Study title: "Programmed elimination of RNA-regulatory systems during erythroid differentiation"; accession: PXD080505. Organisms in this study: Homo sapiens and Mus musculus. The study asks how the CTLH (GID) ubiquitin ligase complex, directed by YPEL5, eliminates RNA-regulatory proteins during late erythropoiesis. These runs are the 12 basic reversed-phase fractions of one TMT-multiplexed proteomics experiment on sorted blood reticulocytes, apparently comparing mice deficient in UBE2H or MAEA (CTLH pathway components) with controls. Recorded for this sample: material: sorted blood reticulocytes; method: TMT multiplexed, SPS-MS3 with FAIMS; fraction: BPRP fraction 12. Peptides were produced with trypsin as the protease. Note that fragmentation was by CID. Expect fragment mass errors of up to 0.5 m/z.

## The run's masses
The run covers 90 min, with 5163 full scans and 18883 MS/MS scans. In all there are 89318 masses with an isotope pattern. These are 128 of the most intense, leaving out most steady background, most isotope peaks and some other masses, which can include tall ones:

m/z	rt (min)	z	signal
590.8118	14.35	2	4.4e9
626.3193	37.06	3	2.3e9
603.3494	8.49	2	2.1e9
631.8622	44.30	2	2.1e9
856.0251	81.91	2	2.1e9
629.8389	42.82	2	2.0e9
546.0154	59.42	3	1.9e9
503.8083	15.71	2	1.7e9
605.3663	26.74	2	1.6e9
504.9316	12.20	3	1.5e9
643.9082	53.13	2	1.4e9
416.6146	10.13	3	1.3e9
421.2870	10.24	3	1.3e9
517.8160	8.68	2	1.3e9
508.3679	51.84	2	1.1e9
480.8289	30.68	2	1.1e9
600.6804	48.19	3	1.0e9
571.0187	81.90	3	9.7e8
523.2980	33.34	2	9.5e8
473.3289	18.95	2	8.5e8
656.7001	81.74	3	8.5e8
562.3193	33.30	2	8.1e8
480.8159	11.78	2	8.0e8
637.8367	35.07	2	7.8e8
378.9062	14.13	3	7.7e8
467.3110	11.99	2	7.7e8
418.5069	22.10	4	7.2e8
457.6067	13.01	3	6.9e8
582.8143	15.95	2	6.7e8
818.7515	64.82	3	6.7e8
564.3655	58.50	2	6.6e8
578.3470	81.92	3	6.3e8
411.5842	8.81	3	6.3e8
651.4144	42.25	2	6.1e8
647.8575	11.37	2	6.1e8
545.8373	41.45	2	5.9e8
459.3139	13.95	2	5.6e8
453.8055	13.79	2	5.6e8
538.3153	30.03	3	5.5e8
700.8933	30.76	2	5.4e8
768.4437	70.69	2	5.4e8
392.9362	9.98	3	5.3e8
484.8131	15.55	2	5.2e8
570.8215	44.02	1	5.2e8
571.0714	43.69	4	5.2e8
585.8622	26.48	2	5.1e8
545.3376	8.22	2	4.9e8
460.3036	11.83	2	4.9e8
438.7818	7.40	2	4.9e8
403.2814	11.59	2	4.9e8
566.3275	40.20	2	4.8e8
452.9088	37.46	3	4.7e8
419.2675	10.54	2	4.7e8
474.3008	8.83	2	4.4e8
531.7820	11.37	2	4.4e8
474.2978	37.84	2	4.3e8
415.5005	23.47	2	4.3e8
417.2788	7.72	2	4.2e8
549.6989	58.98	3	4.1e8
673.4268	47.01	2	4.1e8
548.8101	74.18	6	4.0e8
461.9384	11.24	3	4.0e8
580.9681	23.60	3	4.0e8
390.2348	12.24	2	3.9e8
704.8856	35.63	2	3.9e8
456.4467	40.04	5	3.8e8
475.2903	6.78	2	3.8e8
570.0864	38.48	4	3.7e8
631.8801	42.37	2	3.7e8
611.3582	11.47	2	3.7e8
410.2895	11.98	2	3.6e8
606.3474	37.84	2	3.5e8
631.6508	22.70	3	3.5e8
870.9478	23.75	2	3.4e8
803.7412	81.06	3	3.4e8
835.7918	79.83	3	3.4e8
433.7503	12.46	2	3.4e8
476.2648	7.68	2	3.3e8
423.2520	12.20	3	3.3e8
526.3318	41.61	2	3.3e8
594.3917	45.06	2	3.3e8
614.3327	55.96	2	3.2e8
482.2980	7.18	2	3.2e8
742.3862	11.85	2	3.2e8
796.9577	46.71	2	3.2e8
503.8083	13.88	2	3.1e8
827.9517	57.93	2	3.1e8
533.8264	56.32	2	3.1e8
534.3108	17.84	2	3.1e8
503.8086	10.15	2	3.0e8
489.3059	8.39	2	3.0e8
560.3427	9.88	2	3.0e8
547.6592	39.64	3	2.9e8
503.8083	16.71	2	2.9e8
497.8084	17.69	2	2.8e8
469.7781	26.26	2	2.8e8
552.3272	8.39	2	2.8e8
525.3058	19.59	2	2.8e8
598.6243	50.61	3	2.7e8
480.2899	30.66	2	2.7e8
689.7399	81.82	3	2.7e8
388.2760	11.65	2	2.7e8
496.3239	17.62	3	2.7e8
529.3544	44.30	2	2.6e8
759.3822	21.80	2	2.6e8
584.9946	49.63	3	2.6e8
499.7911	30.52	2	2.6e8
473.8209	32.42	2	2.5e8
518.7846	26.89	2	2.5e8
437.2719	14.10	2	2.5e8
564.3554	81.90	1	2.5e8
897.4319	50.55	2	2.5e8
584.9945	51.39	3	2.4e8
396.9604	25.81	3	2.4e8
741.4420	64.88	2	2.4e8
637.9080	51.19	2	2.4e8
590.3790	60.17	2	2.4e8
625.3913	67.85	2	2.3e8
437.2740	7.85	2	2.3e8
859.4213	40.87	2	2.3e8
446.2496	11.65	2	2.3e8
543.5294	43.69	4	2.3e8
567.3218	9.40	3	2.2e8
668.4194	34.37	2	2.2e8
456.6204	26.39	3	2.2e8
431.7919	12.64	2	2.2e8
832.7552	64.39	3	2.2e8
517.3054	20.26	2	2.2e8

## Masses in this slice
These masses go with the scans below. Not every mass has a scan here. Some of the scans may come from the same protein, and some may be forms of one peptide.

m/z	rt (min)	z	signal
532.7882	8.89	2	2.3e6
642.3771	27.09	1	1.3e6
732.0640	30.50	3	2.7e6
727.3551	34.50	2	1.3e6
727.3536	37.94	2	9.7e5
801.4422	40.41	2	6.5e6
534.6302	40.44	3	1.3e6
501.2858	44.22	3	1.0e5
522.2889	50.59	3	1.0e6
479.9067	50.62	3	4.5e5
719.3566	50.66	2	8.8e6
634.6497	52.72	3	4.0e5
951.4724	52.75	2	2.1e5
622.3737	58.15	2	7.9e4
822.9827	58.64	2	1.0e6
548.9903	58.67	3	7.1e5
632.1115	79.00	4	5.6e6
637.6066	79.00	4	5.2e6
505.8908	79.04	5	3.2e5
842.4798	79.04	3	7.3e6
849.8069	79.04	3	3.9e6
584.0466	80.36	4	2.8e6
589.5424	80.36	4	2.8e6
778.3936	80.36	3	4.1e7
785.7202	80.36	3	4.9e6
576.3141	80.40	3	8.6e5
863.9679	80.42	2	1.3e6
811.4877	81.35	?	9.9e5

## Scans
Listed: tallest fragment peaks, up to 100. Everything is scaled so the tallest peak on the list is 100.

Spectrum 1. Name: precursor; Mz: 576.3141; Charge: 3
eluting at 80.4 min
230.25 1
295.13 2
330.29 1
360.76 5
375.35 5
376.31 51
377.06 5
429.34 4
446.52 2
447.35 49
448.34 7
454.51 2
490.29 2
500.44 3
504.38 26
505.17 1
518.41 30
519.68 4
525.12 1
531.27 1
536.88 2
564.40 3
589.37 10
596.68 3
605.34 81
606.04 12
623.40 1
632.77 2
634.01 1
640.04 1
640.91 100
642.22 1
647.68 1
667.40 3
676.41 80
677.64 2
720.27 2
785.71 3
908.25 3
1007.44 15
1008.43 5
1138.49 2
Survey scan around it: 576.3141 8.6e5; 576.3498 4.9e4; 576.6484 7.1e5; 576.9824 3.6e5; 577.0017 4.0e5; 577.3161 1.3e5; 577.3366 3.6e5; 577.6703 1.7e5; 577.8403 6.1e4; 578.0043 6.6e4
Peak identities: 376.31 [y1 +K[+229.1629]], 447.35 [y2 +A], 518.41 [y3 +A], 589.37 [y4 +A], 720.27 [y5 +M], 360.76 [y5(2+)], 908.25 [b6], 1007.44 [b7 +V], 504.38 [b7(2+)], 1138.49 [b8 +M], 605.34 [b9(2+) +A], 640.91 [b10(2+) +A], 676.41 [b11(2+) +A], 429.34 [y2-H2O], 500.44 [y3-H2O], 667.40 [b11-H2O(2+)], 448.34 [y2+i], 1008.43 [b7+i]
Sequence: [+229.1629]-GLMFDDVMAAAK[+229.1629], probability 99%

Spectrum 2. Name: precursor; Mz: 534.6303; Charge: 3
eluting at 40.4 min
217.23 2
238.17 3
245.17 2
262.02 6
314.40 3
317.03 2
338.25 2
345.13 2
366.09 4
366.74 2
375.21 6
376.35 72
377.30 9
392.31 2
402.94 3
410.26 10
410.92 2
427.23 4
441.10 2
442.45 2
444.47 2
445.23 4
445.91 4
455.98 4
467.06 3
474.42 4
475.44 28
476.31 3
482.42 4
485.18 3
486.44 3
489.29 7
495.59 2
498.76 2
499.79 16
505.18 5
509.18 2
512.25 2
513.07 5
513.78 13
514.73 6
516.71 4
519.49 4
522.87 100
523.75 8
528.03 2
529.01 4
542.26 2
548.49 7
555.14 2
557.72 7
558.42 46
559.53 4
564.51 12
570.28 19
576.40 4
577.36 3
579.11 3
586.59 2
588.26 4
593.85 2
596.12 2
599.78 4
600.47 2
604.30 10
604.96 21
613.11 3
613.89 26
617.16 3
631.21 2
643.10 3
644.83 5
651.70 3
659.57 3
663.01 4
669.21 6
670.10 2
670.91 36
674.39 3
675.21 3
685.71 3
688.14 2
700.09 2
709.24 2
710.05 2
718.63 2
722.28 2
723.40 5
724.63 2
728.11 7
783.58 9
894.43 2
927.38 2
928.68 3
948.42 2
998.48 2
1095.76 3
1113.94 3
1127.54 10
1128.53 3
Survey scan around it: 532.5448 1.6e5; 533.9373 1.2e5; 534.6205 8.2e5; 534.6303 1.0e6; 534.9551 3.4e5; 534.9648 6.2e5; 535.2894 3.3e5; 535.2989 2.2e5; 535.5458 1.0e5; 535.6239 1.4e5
Peak identities: 376.35 [y1 +K[+229.1629]], 475.44 [y2 +V], 604.30 [y3 +E], 445.91 [y7(2+)], 474.42 [y8(2+) +G], 522.87 [y9(2+) +P], 427.23 [b4], 558.42 [b5 +M], 783.58 [b8 +PGA], 998.48 [b11 +SGA], 499.79 [b11(2+)], 1127.54 [b12 +E], 564.51 [b12(2+)], 613.89 [b13(2+) +V], 513.78 [y9-H2O(2+)], 604.96 [b13-H2O(2+)], 410.26 [y6(2+) or b4-NH3], 377.30 [y1+i], 476.31 [y2+i], 559.53 [b5+i], 1128.53 [b12+i]
Sequence: IAELMPGASGAEVK[+229.1629], probability 99%

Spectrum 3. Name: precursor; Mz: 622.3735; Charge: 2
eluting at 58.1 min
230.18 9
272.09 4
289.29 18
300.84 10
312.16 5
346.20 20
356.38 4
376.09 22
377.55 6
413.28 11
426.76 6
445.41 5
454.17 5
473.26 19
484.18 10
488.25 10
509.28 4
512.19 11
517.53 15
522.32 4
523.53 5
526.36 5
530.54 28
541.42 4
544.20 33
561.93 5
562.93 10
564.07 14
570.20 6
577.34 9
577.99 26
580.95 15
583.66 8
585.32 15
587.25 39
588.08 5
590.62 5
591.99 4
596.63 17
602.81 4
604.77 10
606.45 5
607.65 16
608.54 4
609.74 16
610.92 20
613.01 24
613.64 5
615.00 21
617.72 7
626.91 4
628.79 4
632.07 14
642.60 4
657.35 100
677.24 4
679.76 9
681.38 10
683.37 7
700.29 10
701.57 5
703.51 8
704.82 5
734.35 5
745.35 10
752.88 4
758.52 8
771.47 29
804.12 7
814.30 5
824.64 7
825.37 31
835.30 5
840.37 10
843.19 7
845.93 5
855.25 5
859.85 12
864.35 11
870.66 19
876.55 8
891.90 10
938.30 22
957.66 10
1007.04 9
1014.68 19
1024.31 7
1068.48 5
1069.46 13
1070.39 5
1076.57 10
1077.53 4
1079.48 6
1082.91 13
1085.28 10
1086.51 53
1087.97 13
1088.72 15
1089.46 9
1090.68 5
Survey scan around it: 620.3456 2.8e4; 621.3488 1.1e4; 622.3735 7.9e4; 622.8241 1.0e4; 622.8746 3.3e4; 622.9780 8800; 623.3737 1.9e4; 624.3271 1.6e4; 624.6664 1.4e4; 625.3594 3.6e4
Peak identities: 587.25 [y5], 700.29 [y6 +L], 771.47 [y7 +A], 870.66 [y8 +V], 957.66 [y9 +S], 473.26 [b3 +[+229.1629]-GSV], 544.20 [b4 +A], 657.35 [b5 +L], 825.37 [b7 +PA], 1069.46 [b9 +IM], 570.20 [y5-NH3], 683.37 [y6-NH3], 526.36 [b4-H2O], 346.20 [a2], 588.08 [y5+i], 1070.39 [b9+i]
Sequence: [+229.1629]-GSVALPAIMR, probability 99%

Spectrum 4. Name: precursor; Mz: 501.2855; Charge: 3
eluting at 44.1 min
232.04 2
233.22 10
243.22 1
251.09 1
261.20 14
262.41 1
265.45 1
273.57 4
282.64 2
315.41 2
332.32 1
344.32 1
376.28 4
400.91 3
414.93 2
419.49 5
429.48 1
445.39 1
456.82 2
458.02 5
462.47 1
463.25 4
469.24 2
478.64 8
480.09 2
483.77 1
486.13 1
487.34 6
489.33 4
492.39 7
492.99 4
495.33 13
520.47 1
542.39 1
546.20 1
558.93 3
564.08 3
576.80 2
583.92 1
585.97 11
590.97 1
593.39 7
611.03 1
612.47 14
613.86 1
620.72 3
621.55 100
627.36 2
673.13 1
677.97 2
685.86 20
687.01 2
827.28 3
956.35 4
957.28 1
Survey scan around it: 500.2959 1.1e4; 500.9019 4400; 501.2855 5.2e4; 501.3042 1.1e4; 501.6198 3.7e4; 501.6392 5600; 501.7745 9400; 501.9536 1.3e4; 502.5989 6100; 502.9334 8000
Peak identities: nothing assigned
Sequence: no peptide assigned

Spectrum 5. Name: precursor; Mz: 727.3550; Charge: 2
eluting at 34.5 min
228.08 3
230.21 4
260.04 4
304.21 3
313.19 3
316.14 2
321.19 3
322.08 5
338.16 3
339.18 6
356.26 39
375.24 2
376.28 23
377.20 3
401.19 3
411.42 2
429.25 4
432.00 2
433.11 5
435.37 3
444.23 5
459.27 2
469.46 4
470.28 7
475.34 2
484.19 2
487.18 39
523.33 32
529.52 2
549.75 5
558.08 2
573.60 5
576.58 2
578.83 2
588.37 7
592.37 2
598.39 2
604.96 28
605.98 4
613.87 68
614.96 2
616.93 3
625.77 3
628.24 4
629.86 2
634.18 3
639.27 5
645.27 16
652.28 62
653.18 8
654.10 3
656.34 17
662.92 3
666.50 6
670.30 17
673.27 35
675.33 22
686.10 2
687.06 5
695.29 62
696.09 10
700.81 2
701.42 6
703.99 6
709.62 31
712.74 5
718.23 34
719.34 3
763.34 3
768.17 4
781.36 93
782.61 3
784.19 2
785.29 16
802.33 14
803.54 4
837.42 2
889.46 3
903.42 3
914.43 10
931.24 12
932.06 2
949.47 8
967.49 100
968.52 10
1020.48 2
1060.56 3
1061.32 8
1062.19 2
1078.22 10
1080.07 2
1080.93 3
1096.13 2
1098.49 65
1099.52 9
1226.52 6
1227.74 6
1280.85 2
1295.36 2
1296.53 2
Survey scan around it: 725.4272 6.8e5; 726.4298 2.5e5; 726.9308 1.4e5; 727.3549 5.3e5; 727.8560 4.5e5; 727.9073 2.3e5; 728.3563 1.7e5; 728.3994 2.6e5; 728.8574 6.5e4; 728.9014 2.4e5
Peak identities: 376.28 [y1 +K[+229.1629]], 523.33 [y2 +M[+15.9949]], 652.28 [y3 +E], 781.36 [y4 +E], 967.49 [y5 +W], 484.19 [y5(2+)], 1098.49 [y6 +M], 549.75 [y6(2+)], 1226.52 [y7 +Q], 613.87 [y7(2+)], 670.30 [y8(2+) +L], 228.08 [b2 +NL], 356.26 [b3 +Q], 487.18 [b4 +M], 673.27 [b5 +W], 802.33 [b6 +E], 931.24 [b7 +E], 763.34 [y4-H2O], 949.47 [y5-H2O], 604.96 [y7-H2O(2+)], 338.16 [b3-H2O], 339.18 [b3-NH3], 656.34 [b5-NH3], 785.29 [b6-NH3], 914.43 [b7-NH3], 1061.32 [b8-NH3], 645.27 [a5], 903.42 [a7], 718.23 [precursor-H2O(2+)], 377.20 [y1+i], 653.18 [y3+i], 932.06 [b7+i], 968.52 [y5+i], 1062.19 [b8-NH3+i], 1099.52 [y6+i]
Sequence: NLQMWEEM[+15.9949]K[+229.1629], probability 99%

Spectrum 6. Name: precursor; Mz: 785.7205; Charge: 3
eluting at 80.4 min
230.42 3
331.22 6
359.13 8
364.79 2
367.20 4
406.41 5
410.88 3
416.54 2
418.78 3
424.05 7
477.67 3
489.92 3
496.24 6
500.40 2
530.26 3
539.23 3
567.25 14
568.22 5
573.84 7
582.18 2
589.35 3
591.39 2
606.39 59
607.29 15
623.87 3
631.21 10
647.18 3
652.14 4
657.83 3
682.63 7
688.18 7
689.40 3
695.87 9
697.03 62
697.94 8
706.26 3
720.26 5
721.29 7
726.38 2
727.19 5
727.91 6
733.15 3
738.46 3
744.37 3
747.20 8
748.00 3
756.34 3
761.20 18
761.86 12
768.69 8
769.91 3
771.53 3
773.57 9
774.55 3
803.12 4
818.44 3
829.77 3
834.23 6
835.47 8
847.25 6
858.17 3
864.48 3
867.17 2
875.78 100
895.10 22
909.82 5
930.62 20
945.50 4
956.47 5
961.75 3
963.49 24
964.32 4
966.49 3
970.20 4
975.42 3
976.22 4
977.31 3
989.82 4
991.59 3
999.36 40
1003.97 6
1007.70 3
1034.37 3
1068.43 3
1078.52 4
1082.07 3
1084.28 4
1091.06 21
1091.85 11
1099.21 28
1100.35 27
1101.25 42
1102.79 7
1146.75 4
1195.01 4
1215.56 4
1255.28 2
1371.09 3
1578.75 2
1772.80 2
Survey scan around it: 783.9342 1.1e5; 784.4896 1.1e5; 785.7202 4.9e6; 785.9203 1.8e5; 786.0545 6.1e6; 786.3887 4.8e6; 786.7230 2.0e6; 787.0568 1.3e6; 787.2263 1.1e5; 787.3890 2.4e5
Peak identities: 606.39 [y6], 721.29 [y7 +D], 963.49 [y9 +EI], 895.10 [y16(2+)], 930.62 [y17(2+) +A], 999.36 [y18(2+) +H], 359.13 [b1 +[+229.1629]-E], 496.24 [b2 +H], 567.25 [b3 +A], 864.48 [b6 +PSI], 697.03 [b10(2+)], 761.20 [b11(2+) +E], 875.78 [b13(2+) +ID], 975.42 [b15(2+) +SI], 1003.97 [b16(2+) +G], 1091.06 [b18(2+) +SS], 539.23 [a3], 568.22 [b3+i], 607.29 [y6+i], 964.32 [y9+i]
Sequence: [+229.1629]-EHAPSIIFMDEIDSIGSSR plus a sodium ion in place of a proton (+21.982 Da), site not determined, probability 90%

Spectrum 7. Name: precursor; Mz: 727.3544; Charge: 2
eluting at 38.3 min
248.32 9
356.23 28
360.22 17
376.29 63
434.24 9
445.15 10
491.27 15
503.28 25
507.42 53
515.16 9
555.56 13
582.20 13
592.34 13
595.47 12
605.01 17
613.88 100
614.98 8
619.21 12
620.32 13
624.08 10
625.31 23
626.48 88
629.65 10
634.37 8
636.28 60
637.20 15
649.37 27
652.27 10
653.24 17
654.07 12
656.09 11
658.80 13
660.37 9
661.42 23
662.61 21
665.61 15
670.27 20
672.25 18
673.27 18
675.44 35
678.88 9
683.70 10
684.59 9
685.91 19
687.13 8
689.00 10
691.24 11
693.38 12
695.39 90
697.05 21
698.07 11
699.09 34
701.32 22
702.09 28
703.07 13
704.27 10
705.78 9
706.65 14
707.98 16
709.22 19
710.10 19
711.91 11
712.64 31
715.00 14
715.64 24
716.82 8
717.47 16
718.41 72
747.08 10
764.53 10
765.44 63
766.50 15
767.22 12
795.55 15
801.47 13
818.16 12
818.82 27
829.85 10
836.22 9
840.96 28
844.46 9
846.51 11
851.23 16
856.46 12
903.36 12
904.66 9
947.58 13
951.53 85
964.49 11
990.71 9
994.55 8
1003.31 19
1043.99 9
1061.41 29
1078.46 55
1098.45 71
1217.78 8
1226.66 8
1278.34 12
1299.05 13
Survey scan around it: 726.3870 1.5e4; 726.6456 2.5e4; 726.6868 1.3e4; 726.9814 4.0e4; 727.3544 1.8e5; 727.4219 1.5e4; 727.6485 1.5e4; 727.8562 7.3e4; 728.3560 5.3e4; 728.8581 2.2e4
Same precursor as scan 5, but 4 min later. A modification may sit on another residue here, which would move the fragments between the two sites. The peaks in common include that scan's b3, y1, y6, y7 and y7(2+).
Peak identities: 376.29 [y1 +K[+229.1629]], 507.42 [y2 +M], 636.28 [y3 +E], 765.44 [y4 +E], 951.53 [y5 +W], 1098.45 [y6 +M[+15.9949]], 1226.66 [y7 +Q], 613.88 [y7(2+)], 356.23 [b3 +NLQ], 503.28 [b4 +M[+15.9949]], 1078.46 [b8], 1061.41 [b8-NH3], 718.41 [precursor-H2O(2+)], 637.20 [y3+i], 766.50 [y4+i]
Sequence: NLQM[+15.9949]WEEMK[+229.1629], probability 99%

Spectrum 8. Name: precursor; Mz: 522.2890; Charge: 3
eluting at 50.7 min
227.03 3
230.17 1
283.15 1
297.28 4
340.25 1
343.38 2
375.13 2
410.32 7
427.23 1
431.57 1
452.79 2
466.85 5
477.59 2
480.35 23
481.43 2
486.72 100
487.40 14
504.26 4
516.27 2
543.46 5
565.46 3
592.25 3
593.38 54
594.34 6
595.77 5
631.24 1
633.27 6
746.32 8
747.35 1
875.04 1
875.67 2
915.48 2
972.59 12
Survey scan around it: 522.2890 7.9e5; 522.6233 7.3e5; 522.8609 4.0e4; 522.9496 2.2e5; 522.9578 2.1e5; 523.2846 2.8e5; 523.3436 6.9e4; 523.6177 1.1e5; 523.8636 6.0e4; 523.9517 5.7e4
Peak identities: 375.13 [y3 +AER], 504.26 [y4 +E], 633.27 [y5 +E], 746.32 [y6 +L], 972.59 [y8 +PE], 486.72 [y8(2+)], 543.46 [y9(2+) +I], 343.38 [b1 +[+229.1629]-L], 480.35 [b2 +H], 593.38 [b3 +I], 297.28 [b3(2+)], 410.32 [b5(2+) +PE], 466.85 [b6(2+) +L], 595.77 [b8(2+) +EE], 565.46 [a3], 481.43 [b2+i], 594.34 [b3+i], 747.35 [y6+i]
Sequence: [+229.1629]-LHIPELEEAER, probability 99%

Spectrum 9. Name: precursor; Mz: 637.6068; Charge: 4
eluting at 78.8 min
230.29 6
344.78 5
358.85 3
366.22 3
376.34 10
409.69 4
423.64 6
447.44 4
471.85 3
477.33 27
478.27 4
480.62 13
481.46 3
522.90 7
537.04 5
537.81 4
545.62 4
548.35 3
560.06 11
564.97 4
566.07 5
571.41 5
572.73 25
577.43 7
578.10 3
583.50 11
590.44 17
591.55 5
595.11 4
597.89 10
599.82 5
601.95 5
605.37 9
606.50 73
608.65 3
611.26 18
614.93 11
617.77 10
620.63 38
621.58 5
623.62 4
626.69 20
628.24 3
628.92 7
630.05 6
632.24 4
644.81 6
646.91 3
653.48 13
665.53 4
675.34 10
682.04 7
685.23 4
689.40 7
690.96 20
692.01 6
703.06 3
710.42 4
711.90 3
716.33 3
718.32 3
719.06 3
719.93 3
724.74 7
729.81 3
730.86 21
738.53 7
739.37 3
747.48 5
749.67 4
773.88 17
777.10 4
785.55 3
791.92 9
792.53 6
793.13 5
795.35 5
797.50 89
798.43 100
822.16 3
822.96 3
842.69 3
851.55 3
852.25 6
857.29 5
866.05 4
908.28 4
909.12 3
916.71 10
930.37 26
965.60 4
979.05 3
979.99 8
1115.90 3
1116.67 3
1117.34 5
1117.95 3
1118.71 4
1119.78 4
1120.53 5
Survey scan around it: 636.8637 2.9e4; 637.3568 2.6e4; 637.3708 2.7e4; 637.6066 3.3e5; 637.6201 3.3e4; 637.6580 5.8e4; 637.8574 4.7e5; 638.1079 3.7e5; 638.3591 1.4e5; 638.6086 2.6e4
Peak identities: 376.34 [y1 +K[+229.1629]], 477.33 [y2 +T], 590.44 [y3 +I], 689.40 [y4 +V], 916.71 [y13(2+)], 480.62 [b4(2+)], 572.73 [b6(2+) +LA], 930.37 [b11(2+)], 979.99 [b12(2+) +V], 478.27 [y2+i], 591.55 [y3+i]
Sequence: [+229.1629]-K[+229.1629]EENLAEWYSQVITK[+229.1629] with a sodium ion in place of a proton (+21.982 Da) (unlocalised), probability 90%

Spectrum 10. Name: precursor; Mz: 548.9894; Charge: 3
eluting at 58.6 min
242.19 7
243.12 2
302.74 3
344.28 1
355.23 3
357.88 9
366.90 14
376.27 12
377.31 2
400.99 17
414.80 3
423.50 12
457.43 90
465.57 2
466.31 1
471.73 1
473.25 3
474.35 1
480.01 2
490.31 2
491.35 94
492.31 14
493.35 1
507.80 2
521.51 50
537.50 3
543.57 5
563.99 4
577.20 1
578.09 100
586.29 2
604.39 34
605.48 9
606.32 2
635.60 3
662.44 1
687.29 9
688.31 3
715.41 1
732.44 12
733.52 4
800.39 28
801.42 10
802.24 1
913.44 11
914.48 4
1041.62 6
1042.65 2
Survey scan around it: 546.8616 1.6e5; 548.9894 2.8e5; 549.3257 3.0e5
Peak identities: 376.27 [y1 +K[+229.1629]], 491.35 [y2 +D], 604.39 [y3 +I], 302.74 [y3(2+)], 732.44 [y4 +Q], 366.90 [y4(2+)], 423.50 [y5(2+) +L], 687.29 [b4], 800.39 [b5 +L], 400.99 [b5(2+)], 913.44 [b6 +L], 457.43 [b6(2+)], 1041.62 [b7 +Q], 521.51 [b7(2+)], 578.09 [b8(2+) +I], 635.60 [b9(2+) +D], 473.25 [y2-H2O], 377.31 [y1+i], 474.35 [y2-H2O+i], 492.31 [y2+i], 605.48 [y3+i], 688.31 [b4+i], 733.52 [y4+i], 801.42 [b5+i], 914.48 [b6+i], 1042.65 [b7+i]
Sequence: [+229.1629]-DNEVLLQIDK[+229.1629], probability 99%

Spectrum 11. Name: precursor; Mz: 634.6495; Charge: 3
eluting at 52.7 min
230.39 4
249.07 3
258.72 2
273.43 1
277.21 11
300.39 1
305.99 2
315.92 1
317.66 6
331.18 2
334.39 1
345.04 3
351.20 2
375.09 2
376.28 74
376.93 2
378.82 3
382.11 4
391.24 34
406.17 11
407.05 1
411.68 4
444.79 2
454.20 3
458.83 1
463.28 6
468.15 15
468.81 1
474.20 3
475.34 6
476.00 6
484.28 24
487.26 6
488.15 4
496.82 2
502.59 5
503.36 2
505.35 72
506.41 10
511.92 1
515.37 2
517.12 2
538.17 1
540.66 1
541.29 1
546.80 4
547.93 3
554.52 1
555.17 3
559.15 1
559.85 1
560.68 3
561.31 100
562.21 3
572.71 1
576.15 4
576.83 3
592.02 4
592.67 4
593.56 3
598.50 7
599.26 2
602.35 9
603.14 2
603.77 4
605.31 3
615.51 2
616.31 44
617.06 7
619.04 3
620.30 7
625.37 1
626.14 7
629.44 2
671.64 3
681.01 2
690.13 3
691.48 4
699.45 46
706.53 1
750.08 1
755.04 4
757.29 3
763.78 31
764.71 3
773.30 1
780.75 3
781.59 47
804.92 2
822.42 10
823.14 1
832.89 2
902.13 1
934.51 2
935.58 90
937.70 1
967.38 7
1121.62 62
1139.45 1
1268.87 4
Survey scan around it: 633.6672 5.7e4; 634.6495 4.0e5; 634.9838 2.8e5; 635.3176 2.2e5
Peak identities: 376.28 [y1 +K[+229.1629]], 505.35 [y2 +E], 781.59 [y4 +FE], 391.24 [y4(2+)], 484.28 [y5(2+) +W], 598.50 [y7(2+) +DI], 620.30 [b3 +[+229.1629]-M[+15.9949]NE], 822.42 [b5 +SD], 411.68 [b5(2+)], 935.58 [b6 +I], 468.15 [b6(2+)], 1121.62 [b7 +W], 561.31 [b7(2+)], 699.45 [b9(2+) +FE], 487.26 [y2-H2O], 602.35 [b3-H2O], 463.28 [a2], 763.78 [y10(2+) or b10(2+)], 506.41 [y2+i]
Sequence: [+229.1629]-M[+15.9949]NESDIWFEEK[+229.1629], probability 99%

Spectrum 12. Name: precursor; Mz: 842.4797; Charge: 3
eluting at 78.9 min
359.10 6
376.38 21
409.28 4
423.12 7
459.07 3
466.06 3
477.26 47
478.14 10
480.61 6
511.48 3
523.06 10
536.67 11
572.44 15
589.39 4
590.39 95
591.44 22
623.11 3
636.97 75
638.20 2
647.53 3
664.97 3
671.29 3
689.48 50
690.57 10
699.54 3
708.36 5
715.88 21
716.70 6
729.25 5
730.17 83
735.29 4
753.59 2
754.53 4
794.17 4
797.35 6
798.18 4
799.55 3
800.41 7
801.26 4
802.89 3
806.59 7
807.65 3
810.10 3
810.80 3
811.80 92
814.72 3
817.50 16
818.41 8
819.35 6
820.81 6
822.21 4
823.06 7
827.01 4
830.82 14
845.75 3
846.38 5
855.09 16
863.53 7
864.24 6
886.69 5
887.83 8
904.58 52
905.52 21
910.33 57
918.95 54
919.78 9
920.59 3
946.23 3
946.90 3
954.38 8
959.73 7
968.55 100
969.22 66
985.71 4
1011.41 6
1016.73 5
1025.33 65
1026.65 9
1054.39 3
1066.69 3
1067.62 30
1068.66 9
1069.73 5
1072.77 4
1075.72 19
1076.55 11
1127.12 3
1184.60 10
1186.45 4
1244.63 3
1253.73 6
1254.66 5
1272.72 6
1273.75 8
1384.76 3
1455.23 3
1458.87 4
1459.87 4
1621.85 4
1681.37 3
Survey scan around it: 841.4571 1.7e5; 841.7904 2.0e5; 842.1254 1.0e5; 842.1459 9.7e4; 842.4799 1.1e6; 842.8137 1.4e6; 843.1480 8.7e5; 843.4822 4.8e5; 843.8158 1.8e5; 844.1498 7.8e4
Compared with scan 9, this peptide measures about 21.98 Da lighter. Recurring here: scan 9's y1, y2, y3 and y4. Moved by the same mass, divided by the ion's charge: scan 9's b11(2+) to 918.95, b12(2+) to 968.55.
Peak identities: 376.38 [y1 +K[+229.1629]], 477.26 [y2 +T], 590.39 [y3 +I], 689.48 [y4 +V], 817.50 [y5 +Q], 409.28 [y5(2+)], 904.58 [y6 +S], 1067.62 [y7 +Y], 1253.73 [y8 +W], 1072.77 [b5], 536.67 [b5(2+)], 1272.72 [b7 +AE], 636.97 [b7(2+)], 1458.87 [b8 +W], 730.17 [b8(2+)], 1621.85 [b9 +Y], 811.80 [b9(2+)], 855.09 [b10(2+) +S], 918.95 [b11(2+) +Q], 968.55 [b12(2+) +V], 1025.33 [b13(2+) +I], 1075.72 [b14(2+) +T], 799.55 [y5-H2O], 572.44 [b6(2+) or y3-H2O], 478.14 [y2+i], 591.44 [y3+i], 690.57 [y4+i], 818.41 [y5+i], 1068.66 [y7+i], 1459.87 [b8+i]
Sequence: [+229.1629]-K[+229.1629]EENLAEWYSQVITK[+229.1629], probability 99%

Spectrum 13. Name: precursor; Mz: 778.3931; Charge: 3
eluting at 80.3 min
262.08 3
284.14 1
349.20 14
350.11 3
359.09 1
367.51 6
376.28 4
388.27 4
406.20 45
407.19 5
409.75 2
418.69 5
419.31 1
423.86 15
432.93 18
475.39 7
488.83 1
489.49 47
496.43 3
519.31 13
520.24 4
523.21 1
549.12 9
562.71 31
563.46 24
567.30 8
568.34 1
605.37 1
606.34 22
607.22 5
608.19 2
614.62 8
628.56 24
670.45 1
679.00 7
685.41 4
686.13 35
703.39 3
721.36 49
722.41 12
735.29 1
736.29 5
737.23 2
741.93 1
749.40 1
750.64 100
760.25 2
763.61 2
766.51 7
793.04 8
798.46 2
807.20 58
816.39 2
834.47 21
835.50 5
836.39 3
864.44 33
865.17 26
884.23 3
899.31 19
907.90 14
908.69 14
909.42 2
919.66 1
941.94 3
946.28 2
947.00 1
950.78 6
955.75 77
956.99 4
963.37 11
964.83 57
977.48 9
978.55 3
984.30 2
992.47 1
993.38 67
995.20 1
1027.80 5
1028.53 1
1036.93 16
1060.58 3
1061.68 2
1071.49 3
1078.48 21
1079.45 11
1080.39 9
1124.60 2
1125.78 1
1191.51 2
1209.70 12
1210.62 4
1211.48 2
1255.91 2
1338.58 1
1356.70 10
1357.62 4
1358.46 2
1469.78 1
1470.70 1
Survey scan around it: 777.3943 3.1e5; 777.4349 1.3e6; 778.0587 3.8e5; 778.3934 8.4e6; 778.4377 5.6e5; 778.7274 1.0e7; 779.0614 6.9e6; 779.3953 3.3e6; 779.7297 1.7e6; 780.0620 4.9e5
Compared with scan 6, this peptide measures about 21.98 Da lighter. The peaks in common include scan 6's b2, b3, y6, y7 and y9. Moved by the same mass, divided by the ion's charge: that scan's b10(2+) to 686.13, b11(2+) to 750.64, b15(2+) to 964.83, b16(2+) to 993.38, y16(2+) to 884.23.
Peak identities: 262.08 [y2 +SR], 349.20 [y3 +S], 406.20 [y4 +G], 519.31 [y5 +I], 606.34 [y6 +S], 721.36 [y7 +D], 834.47 [y8 +I], 963.37 [y9 +E], 1078.48 [y10 +D], 1209.70 [y11 +M], 1356.70 [y12 +F], 679.00 [y12(2+)], 884.23 [y16(2+)], 496.43 [b2 +[+229.1629]-EH], 567.30 [b3 +A], 376.28 [b5(2+) +PS], 432.93 [b6(2+) +I], 977.48 [b7 +I], 489.49 [b7(2+)], 562.71 [b8(2+) +F], 628.56 [b9(2+) +M], 686.13 [b10(2+) +D], 750.64 [b11(2+) +E], 807.20 [b12(2+) +I], 907.90 [b14(2+) +DS], 964.83 [b15(2+) +I], 993.38 [b16(2+) +G], 1036.93 [b17(2+) +S], 388.27 [y4-H2O], 703.39 [y7-H2O], 816.39 [y8-H2O], 1191.51 [y11-H2O], 423.86 [b6-H2O(2+)], 955.75 [b15-H2O(2+)], 864.44 [b13(2+) or b6], 350.11 [y3+i], 407.19 [y4+i], 520.24 [y5+i], 568.34 [b3+i], 607.22 [y6+i], 722.41 [y7+i], 978.55 [b7+i], 1079.45 [y10+i], 1210.62 [y11+i], 1357.62 [y12+i]
Sequence: [+229.1629]-EHAPSIIFMDEIDSIGSSR, probability 99%

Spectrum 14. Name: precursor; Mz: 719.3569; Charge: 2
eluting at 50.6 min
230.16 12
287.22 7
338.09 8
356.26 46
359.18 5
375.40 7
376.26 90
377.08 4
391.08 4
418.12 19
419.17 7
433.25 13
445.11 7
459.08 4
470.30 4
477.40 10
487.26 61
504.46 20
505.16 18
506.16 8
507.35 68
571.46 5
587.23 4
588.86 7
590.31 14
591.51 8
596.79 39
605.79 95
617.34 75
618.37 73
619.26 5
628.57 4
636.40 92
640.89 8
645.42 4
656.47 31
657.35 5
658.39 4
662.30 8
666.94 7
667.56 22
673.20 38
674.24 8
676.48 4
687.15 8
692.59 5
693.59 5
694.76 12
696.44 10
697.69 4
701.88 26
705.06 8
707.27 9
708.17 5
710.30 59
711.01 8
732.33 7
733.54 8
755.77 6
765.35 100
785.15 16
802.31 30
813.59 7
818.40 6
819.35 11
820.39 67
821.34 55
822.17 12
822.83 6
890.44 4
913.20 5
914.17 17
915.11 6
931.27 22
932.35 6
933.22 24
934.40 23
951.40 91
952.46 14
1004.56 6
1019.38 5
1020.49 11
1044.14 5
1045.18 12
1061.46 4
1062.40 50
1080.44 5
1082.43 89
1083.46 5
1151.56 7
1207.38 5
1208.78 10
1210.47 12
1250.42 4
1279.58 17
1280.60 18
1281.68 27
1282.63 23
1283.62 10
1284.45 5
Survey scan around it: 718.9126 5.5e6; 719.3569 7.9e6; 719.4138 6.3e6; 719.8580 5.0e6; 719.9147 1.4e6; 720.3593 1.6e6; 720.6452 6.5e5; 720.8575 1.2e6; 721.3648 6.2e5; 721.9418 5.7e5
Relative to scan 7, this peptide measures about 16.00 Da lighter. The peaks in common include that scan's b3, y1, y2, y3, y4 and y5. Moved by the same mass, divided by the ion's charge: that scan's b4 to 487.26, b8 to 1062.40, y6 to 1082.43, y7 to 1210.47, y7(2+) to 605.79.
Peak identities: 376.26 [y1 +K[+229.1629]], 507.35 [y2 +M], 636.40 [y3 +E], 765.35 [y4 +E], 951.40 [y5 +W], 1082.43 [y6 +M], 1210.47 [y7 +Q], 605.79 [y7(2+)], 662.30 [y8(2+) +L], 356.26 [b3 +NLQ], 487.26 [b4 +M], 673.20 [b5 +W], 802.31 [b6 +E], 931.27 [b7 +E], 1062.40 [b8 +M], 359.18 [y1-NH3], 338.09 [b3-H2O], 470.30 [b4-NH3], 785.15 [b6-NH3], 913.20 [b7-H2O], 710.30 [precursor-H2O(2+)], 377.08 [y1+i], 674.24 [b5+i], 932.35 [b7+i], 952.46 [y5+i], 1083.46 [y6+i]
Sequence: NLQMWEEMK[+229.1629], probability 99%

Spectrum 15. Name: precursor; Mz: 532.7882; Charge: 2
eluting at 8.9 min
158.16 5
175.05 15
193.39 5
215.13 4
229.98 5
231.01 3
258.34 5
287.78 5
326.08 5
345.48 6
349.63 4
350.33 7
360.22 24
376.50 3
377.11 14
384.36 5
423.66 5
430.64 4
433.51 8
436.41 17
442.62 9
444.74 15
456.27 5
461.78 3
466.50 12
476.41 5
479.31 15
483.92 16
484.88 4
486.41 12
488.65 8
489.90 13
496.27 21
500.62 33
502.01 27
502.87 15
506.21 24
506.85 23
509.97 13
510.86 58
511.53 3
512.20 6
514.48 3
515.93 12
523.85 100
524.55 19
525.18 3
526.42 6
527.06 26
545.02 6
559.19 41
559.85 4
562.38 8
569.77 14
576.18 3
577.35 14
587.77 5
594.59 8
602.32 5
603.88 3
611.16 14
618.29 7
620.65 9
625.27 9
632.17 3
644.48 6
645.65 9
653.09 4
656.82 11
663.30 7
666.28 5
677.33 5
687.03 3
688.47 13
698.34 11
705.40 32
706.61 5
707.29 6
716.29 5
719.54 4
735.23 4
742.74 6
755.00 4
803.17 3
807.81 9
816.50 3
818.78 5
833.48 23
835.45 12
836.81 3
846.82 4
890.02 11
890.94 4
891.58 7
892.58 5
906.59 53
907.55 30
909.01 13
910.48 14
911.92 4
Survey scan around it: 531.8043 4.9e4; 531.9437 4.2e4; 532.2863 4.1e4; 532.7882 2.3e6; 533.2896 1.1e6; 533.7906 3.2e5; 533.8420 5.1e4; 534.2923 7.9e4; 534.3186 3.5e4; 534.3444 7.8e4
Peak identities: 175.05 [y1 +R], 360.22 [y3 +QG], 559.19 [y5 +AQ], 377.11 [b1 +[+229.1629]-F], 506.21 [b2 +E], 577.35 [b3 +A], 705.40 [b4 +Q], 833.48 [b5 +Q], 523.85 [precursor-H2O(2+)]
Sequence: [+229.1629]-FEAQQGR, probability 70%; or something else, probability 30%

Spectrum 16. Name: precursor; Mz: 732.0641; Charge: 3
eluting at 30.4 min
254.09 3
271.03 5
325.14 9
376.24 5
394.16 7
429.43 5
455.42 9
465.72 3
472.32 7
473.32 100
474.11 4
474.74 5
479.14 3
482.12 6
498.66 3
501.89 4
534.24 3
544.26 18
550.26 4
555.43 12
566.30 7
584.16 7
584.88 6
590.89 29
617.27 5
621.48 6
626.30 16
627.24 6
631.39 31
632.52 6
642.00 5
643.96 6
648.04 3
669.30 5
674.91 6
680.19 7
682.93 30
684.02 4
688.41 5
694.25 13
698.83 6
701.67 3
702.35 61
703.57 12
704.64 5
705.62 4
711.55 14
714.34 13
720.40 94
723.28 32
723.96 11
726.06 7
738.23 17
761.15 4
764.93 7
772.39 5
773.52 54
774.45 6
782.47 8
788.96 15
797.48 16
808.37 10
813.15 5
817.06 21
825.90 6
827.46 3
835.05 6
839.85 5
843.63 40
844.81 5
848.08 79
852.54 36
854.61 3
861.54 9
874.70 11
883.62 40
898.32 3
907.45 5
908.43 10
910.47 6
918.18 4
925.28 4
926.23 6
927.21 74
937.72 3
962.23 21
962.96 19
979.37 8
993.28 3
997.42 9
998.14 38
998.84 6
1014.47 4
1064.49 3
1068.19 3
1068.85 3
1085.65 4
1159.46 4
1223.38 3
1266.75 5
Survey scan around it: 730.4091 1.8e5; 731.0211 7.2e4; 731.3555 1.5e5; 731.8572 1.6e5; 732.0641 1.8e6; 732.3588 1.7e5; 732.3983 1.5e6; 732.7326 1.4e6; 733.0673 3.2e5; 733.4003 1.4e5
Peak identities: 376.24 [y1 +K[+229.1629]], 473.32 [y2 +P], 544.26 [y3 +A], 631.39 [y4 +S], 702.35 [y5 +A], 773.52 [y6 +A], 555.43 [y9(2+) +AQH], 590.89 [y10(2+) +A], 626.30 [y11(2+) +A], 682.93 [y12(2+) +I], 797.48 [y14(2+) +QT], 848.08 [y15(2+) +T], 883.62 [y16(2+) +A], 927.21 [y17(2+) +S], 962.96 [y18(2+) +A], 998.14 [y19(2+) +A], 271.03 [b3 +QAA], 1014.47 [b11], 1085.65 [b12 +A], 711.55 [b15(2+) +AQH], 782.47 [b17(2+) +AA], 861.54 [b19(2+) +SA], 874.70 [y16-H2O(2+)], 325.14 [b4-NH3], 817.06 [b18-H2O(2+)], 852.54 [b19-H2O(2+)], 738.23 [b16-H2O(2+) or b16-NH3(2+)], 632.52 [y4+i], 774.45 [y6+i]
Sequence: QAAASATQTIAAAQHAASAPK[+229.1629], probability 99%

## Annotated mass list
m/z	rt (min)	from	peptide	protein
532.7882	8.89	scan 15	[+229.1629]-FEAQQGR (uncertain)	Piezo1, if the peptide is right
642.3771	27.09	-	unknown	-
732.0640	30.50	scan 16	QAAASATQTIAAAQHAASAPK[+229.1629]	Tln1
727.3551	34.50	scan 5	NLQMWEEM[+15.9949]K[+229.1629]	Eprs1
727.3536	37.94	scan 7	NLQM[+15.9949]WEEMK[+229.1629]	Eprs1
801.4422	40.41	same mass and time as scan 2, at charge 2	IAELMPGASGAEVK[+229.1629]	Psmc5
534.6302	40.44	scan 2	IAELMPGASGAEVK[+229.1629]	Psmc5
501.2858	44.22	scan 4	unknown	-
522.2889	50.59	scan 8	[+229.1629]-LHIPELEEAER	Piezo1
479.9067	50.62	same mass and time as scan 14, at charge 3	NLQMWEEMK[+229.1629]	Eprs1
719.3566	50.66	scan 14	NLQMWEEMK[+229.1629]	Eprs1
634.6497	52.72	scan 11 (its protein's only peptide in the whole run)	[+229.1629]-M[+15.9949]NESDIWFEEK[+229.1629]	Snx1 (rests on one peptide)
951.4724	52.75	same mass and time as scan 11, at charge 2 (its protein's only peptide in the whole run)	[+229.1629]-M[+15.9949]NESDIWFEEK[+229.1629]	Snx1 (rests on one peptide)
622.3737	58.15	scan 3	[+229.1629]-GSVALPAIMR	Tln1
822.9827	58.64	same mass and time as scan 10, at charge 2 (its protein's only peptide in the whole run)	[+229.1629]-DNEVLLQIDK[+229.1629]	Tbc1d13 (rests on one peptide)
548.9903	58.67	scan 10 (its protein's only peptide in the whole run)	[+229.1629]-DNEVLLQIDK[+229.1629]	Tbc1d13 (rests on one peptide)
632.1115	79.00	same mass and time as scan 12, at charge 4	[+229.1629]-K[+229.1629]EENLAEWYSQVITK[+229.1629]	Eprs1
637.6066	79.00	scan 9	[+229.1629]-K[+229.1629]EENLAEWYSQVITK[+229.1629] with a sodium ion in place of a proton (+21.982 Da) (unlocalised)	Eprs1
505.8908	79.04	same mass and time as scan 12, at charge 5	[+229.1629]-K[+229.1629]EENLAEWYSQVITK[+229.1629]	Eprs1
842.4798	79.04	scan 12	[+229.1629]-K[+229.1629]EENLAEWYSQVITK[+229.1629]	Eprs1
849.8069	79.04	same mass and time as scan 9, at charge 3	[+229.1629]-K[+229.1629]EENLAEWYSQVITK[+229.1629], carrying a sodium ion in place of a proton (+21.982 Da) at an undetermined site	Eprs1
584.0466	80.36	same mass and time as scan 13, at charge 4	[+229.1629]-EHAPSIIFMDEIDSIGSSR	Psmc5
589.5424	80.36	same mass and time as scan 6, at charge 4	[+229.1629]-EHAPSIIFMDEIDSIGSSR plus a sodium ion in place of a proton (+21.982 Da), site not determined	Psmc5
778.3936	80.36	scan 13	[+229.1629]-EHAPSIIFMDEIDSIGSSR	Psmc5
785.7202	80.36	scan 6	[+229.1629]-EHAPSIIFMDEIDSIGSSR with a sodium ion in place of a proton (+21.982 Da) (unlocalised)	Psmc5
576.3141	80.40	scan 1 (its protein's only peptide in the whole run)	[+229.1629]-GLMFDDVMAAAK[+229.1629]	Tcp11l2 (rests on one peptide)
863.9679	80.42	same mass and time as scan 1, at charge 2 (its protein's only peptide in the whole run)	[+229.1629]-GLMFDDVMAAAK[+229.1629]	Tcp11l2 (rests on one peptide)
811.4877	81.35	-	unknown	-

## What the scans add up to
- Scans 2, 6 and 13: 2 peptides of 26S proteasome regulatory subunit 8 (Psmc5, P62196). These scans cover residues 240-258 and 347-360 of its 406 residues.
- Scans 3 and 16: 2 peptides of Talin-1 (Tln1, P26039). These scans cover residues 445-454 and 923-943 of its 2541 residues.
- Scans 5, 7, 9, 12 and 14: 2 peptides of Bifunctional glutamate/proline--tRNA ligase (Eprs1, Q8CGC7). These scans cover residues 319-327 and 1020-1034 of its 1512 residues.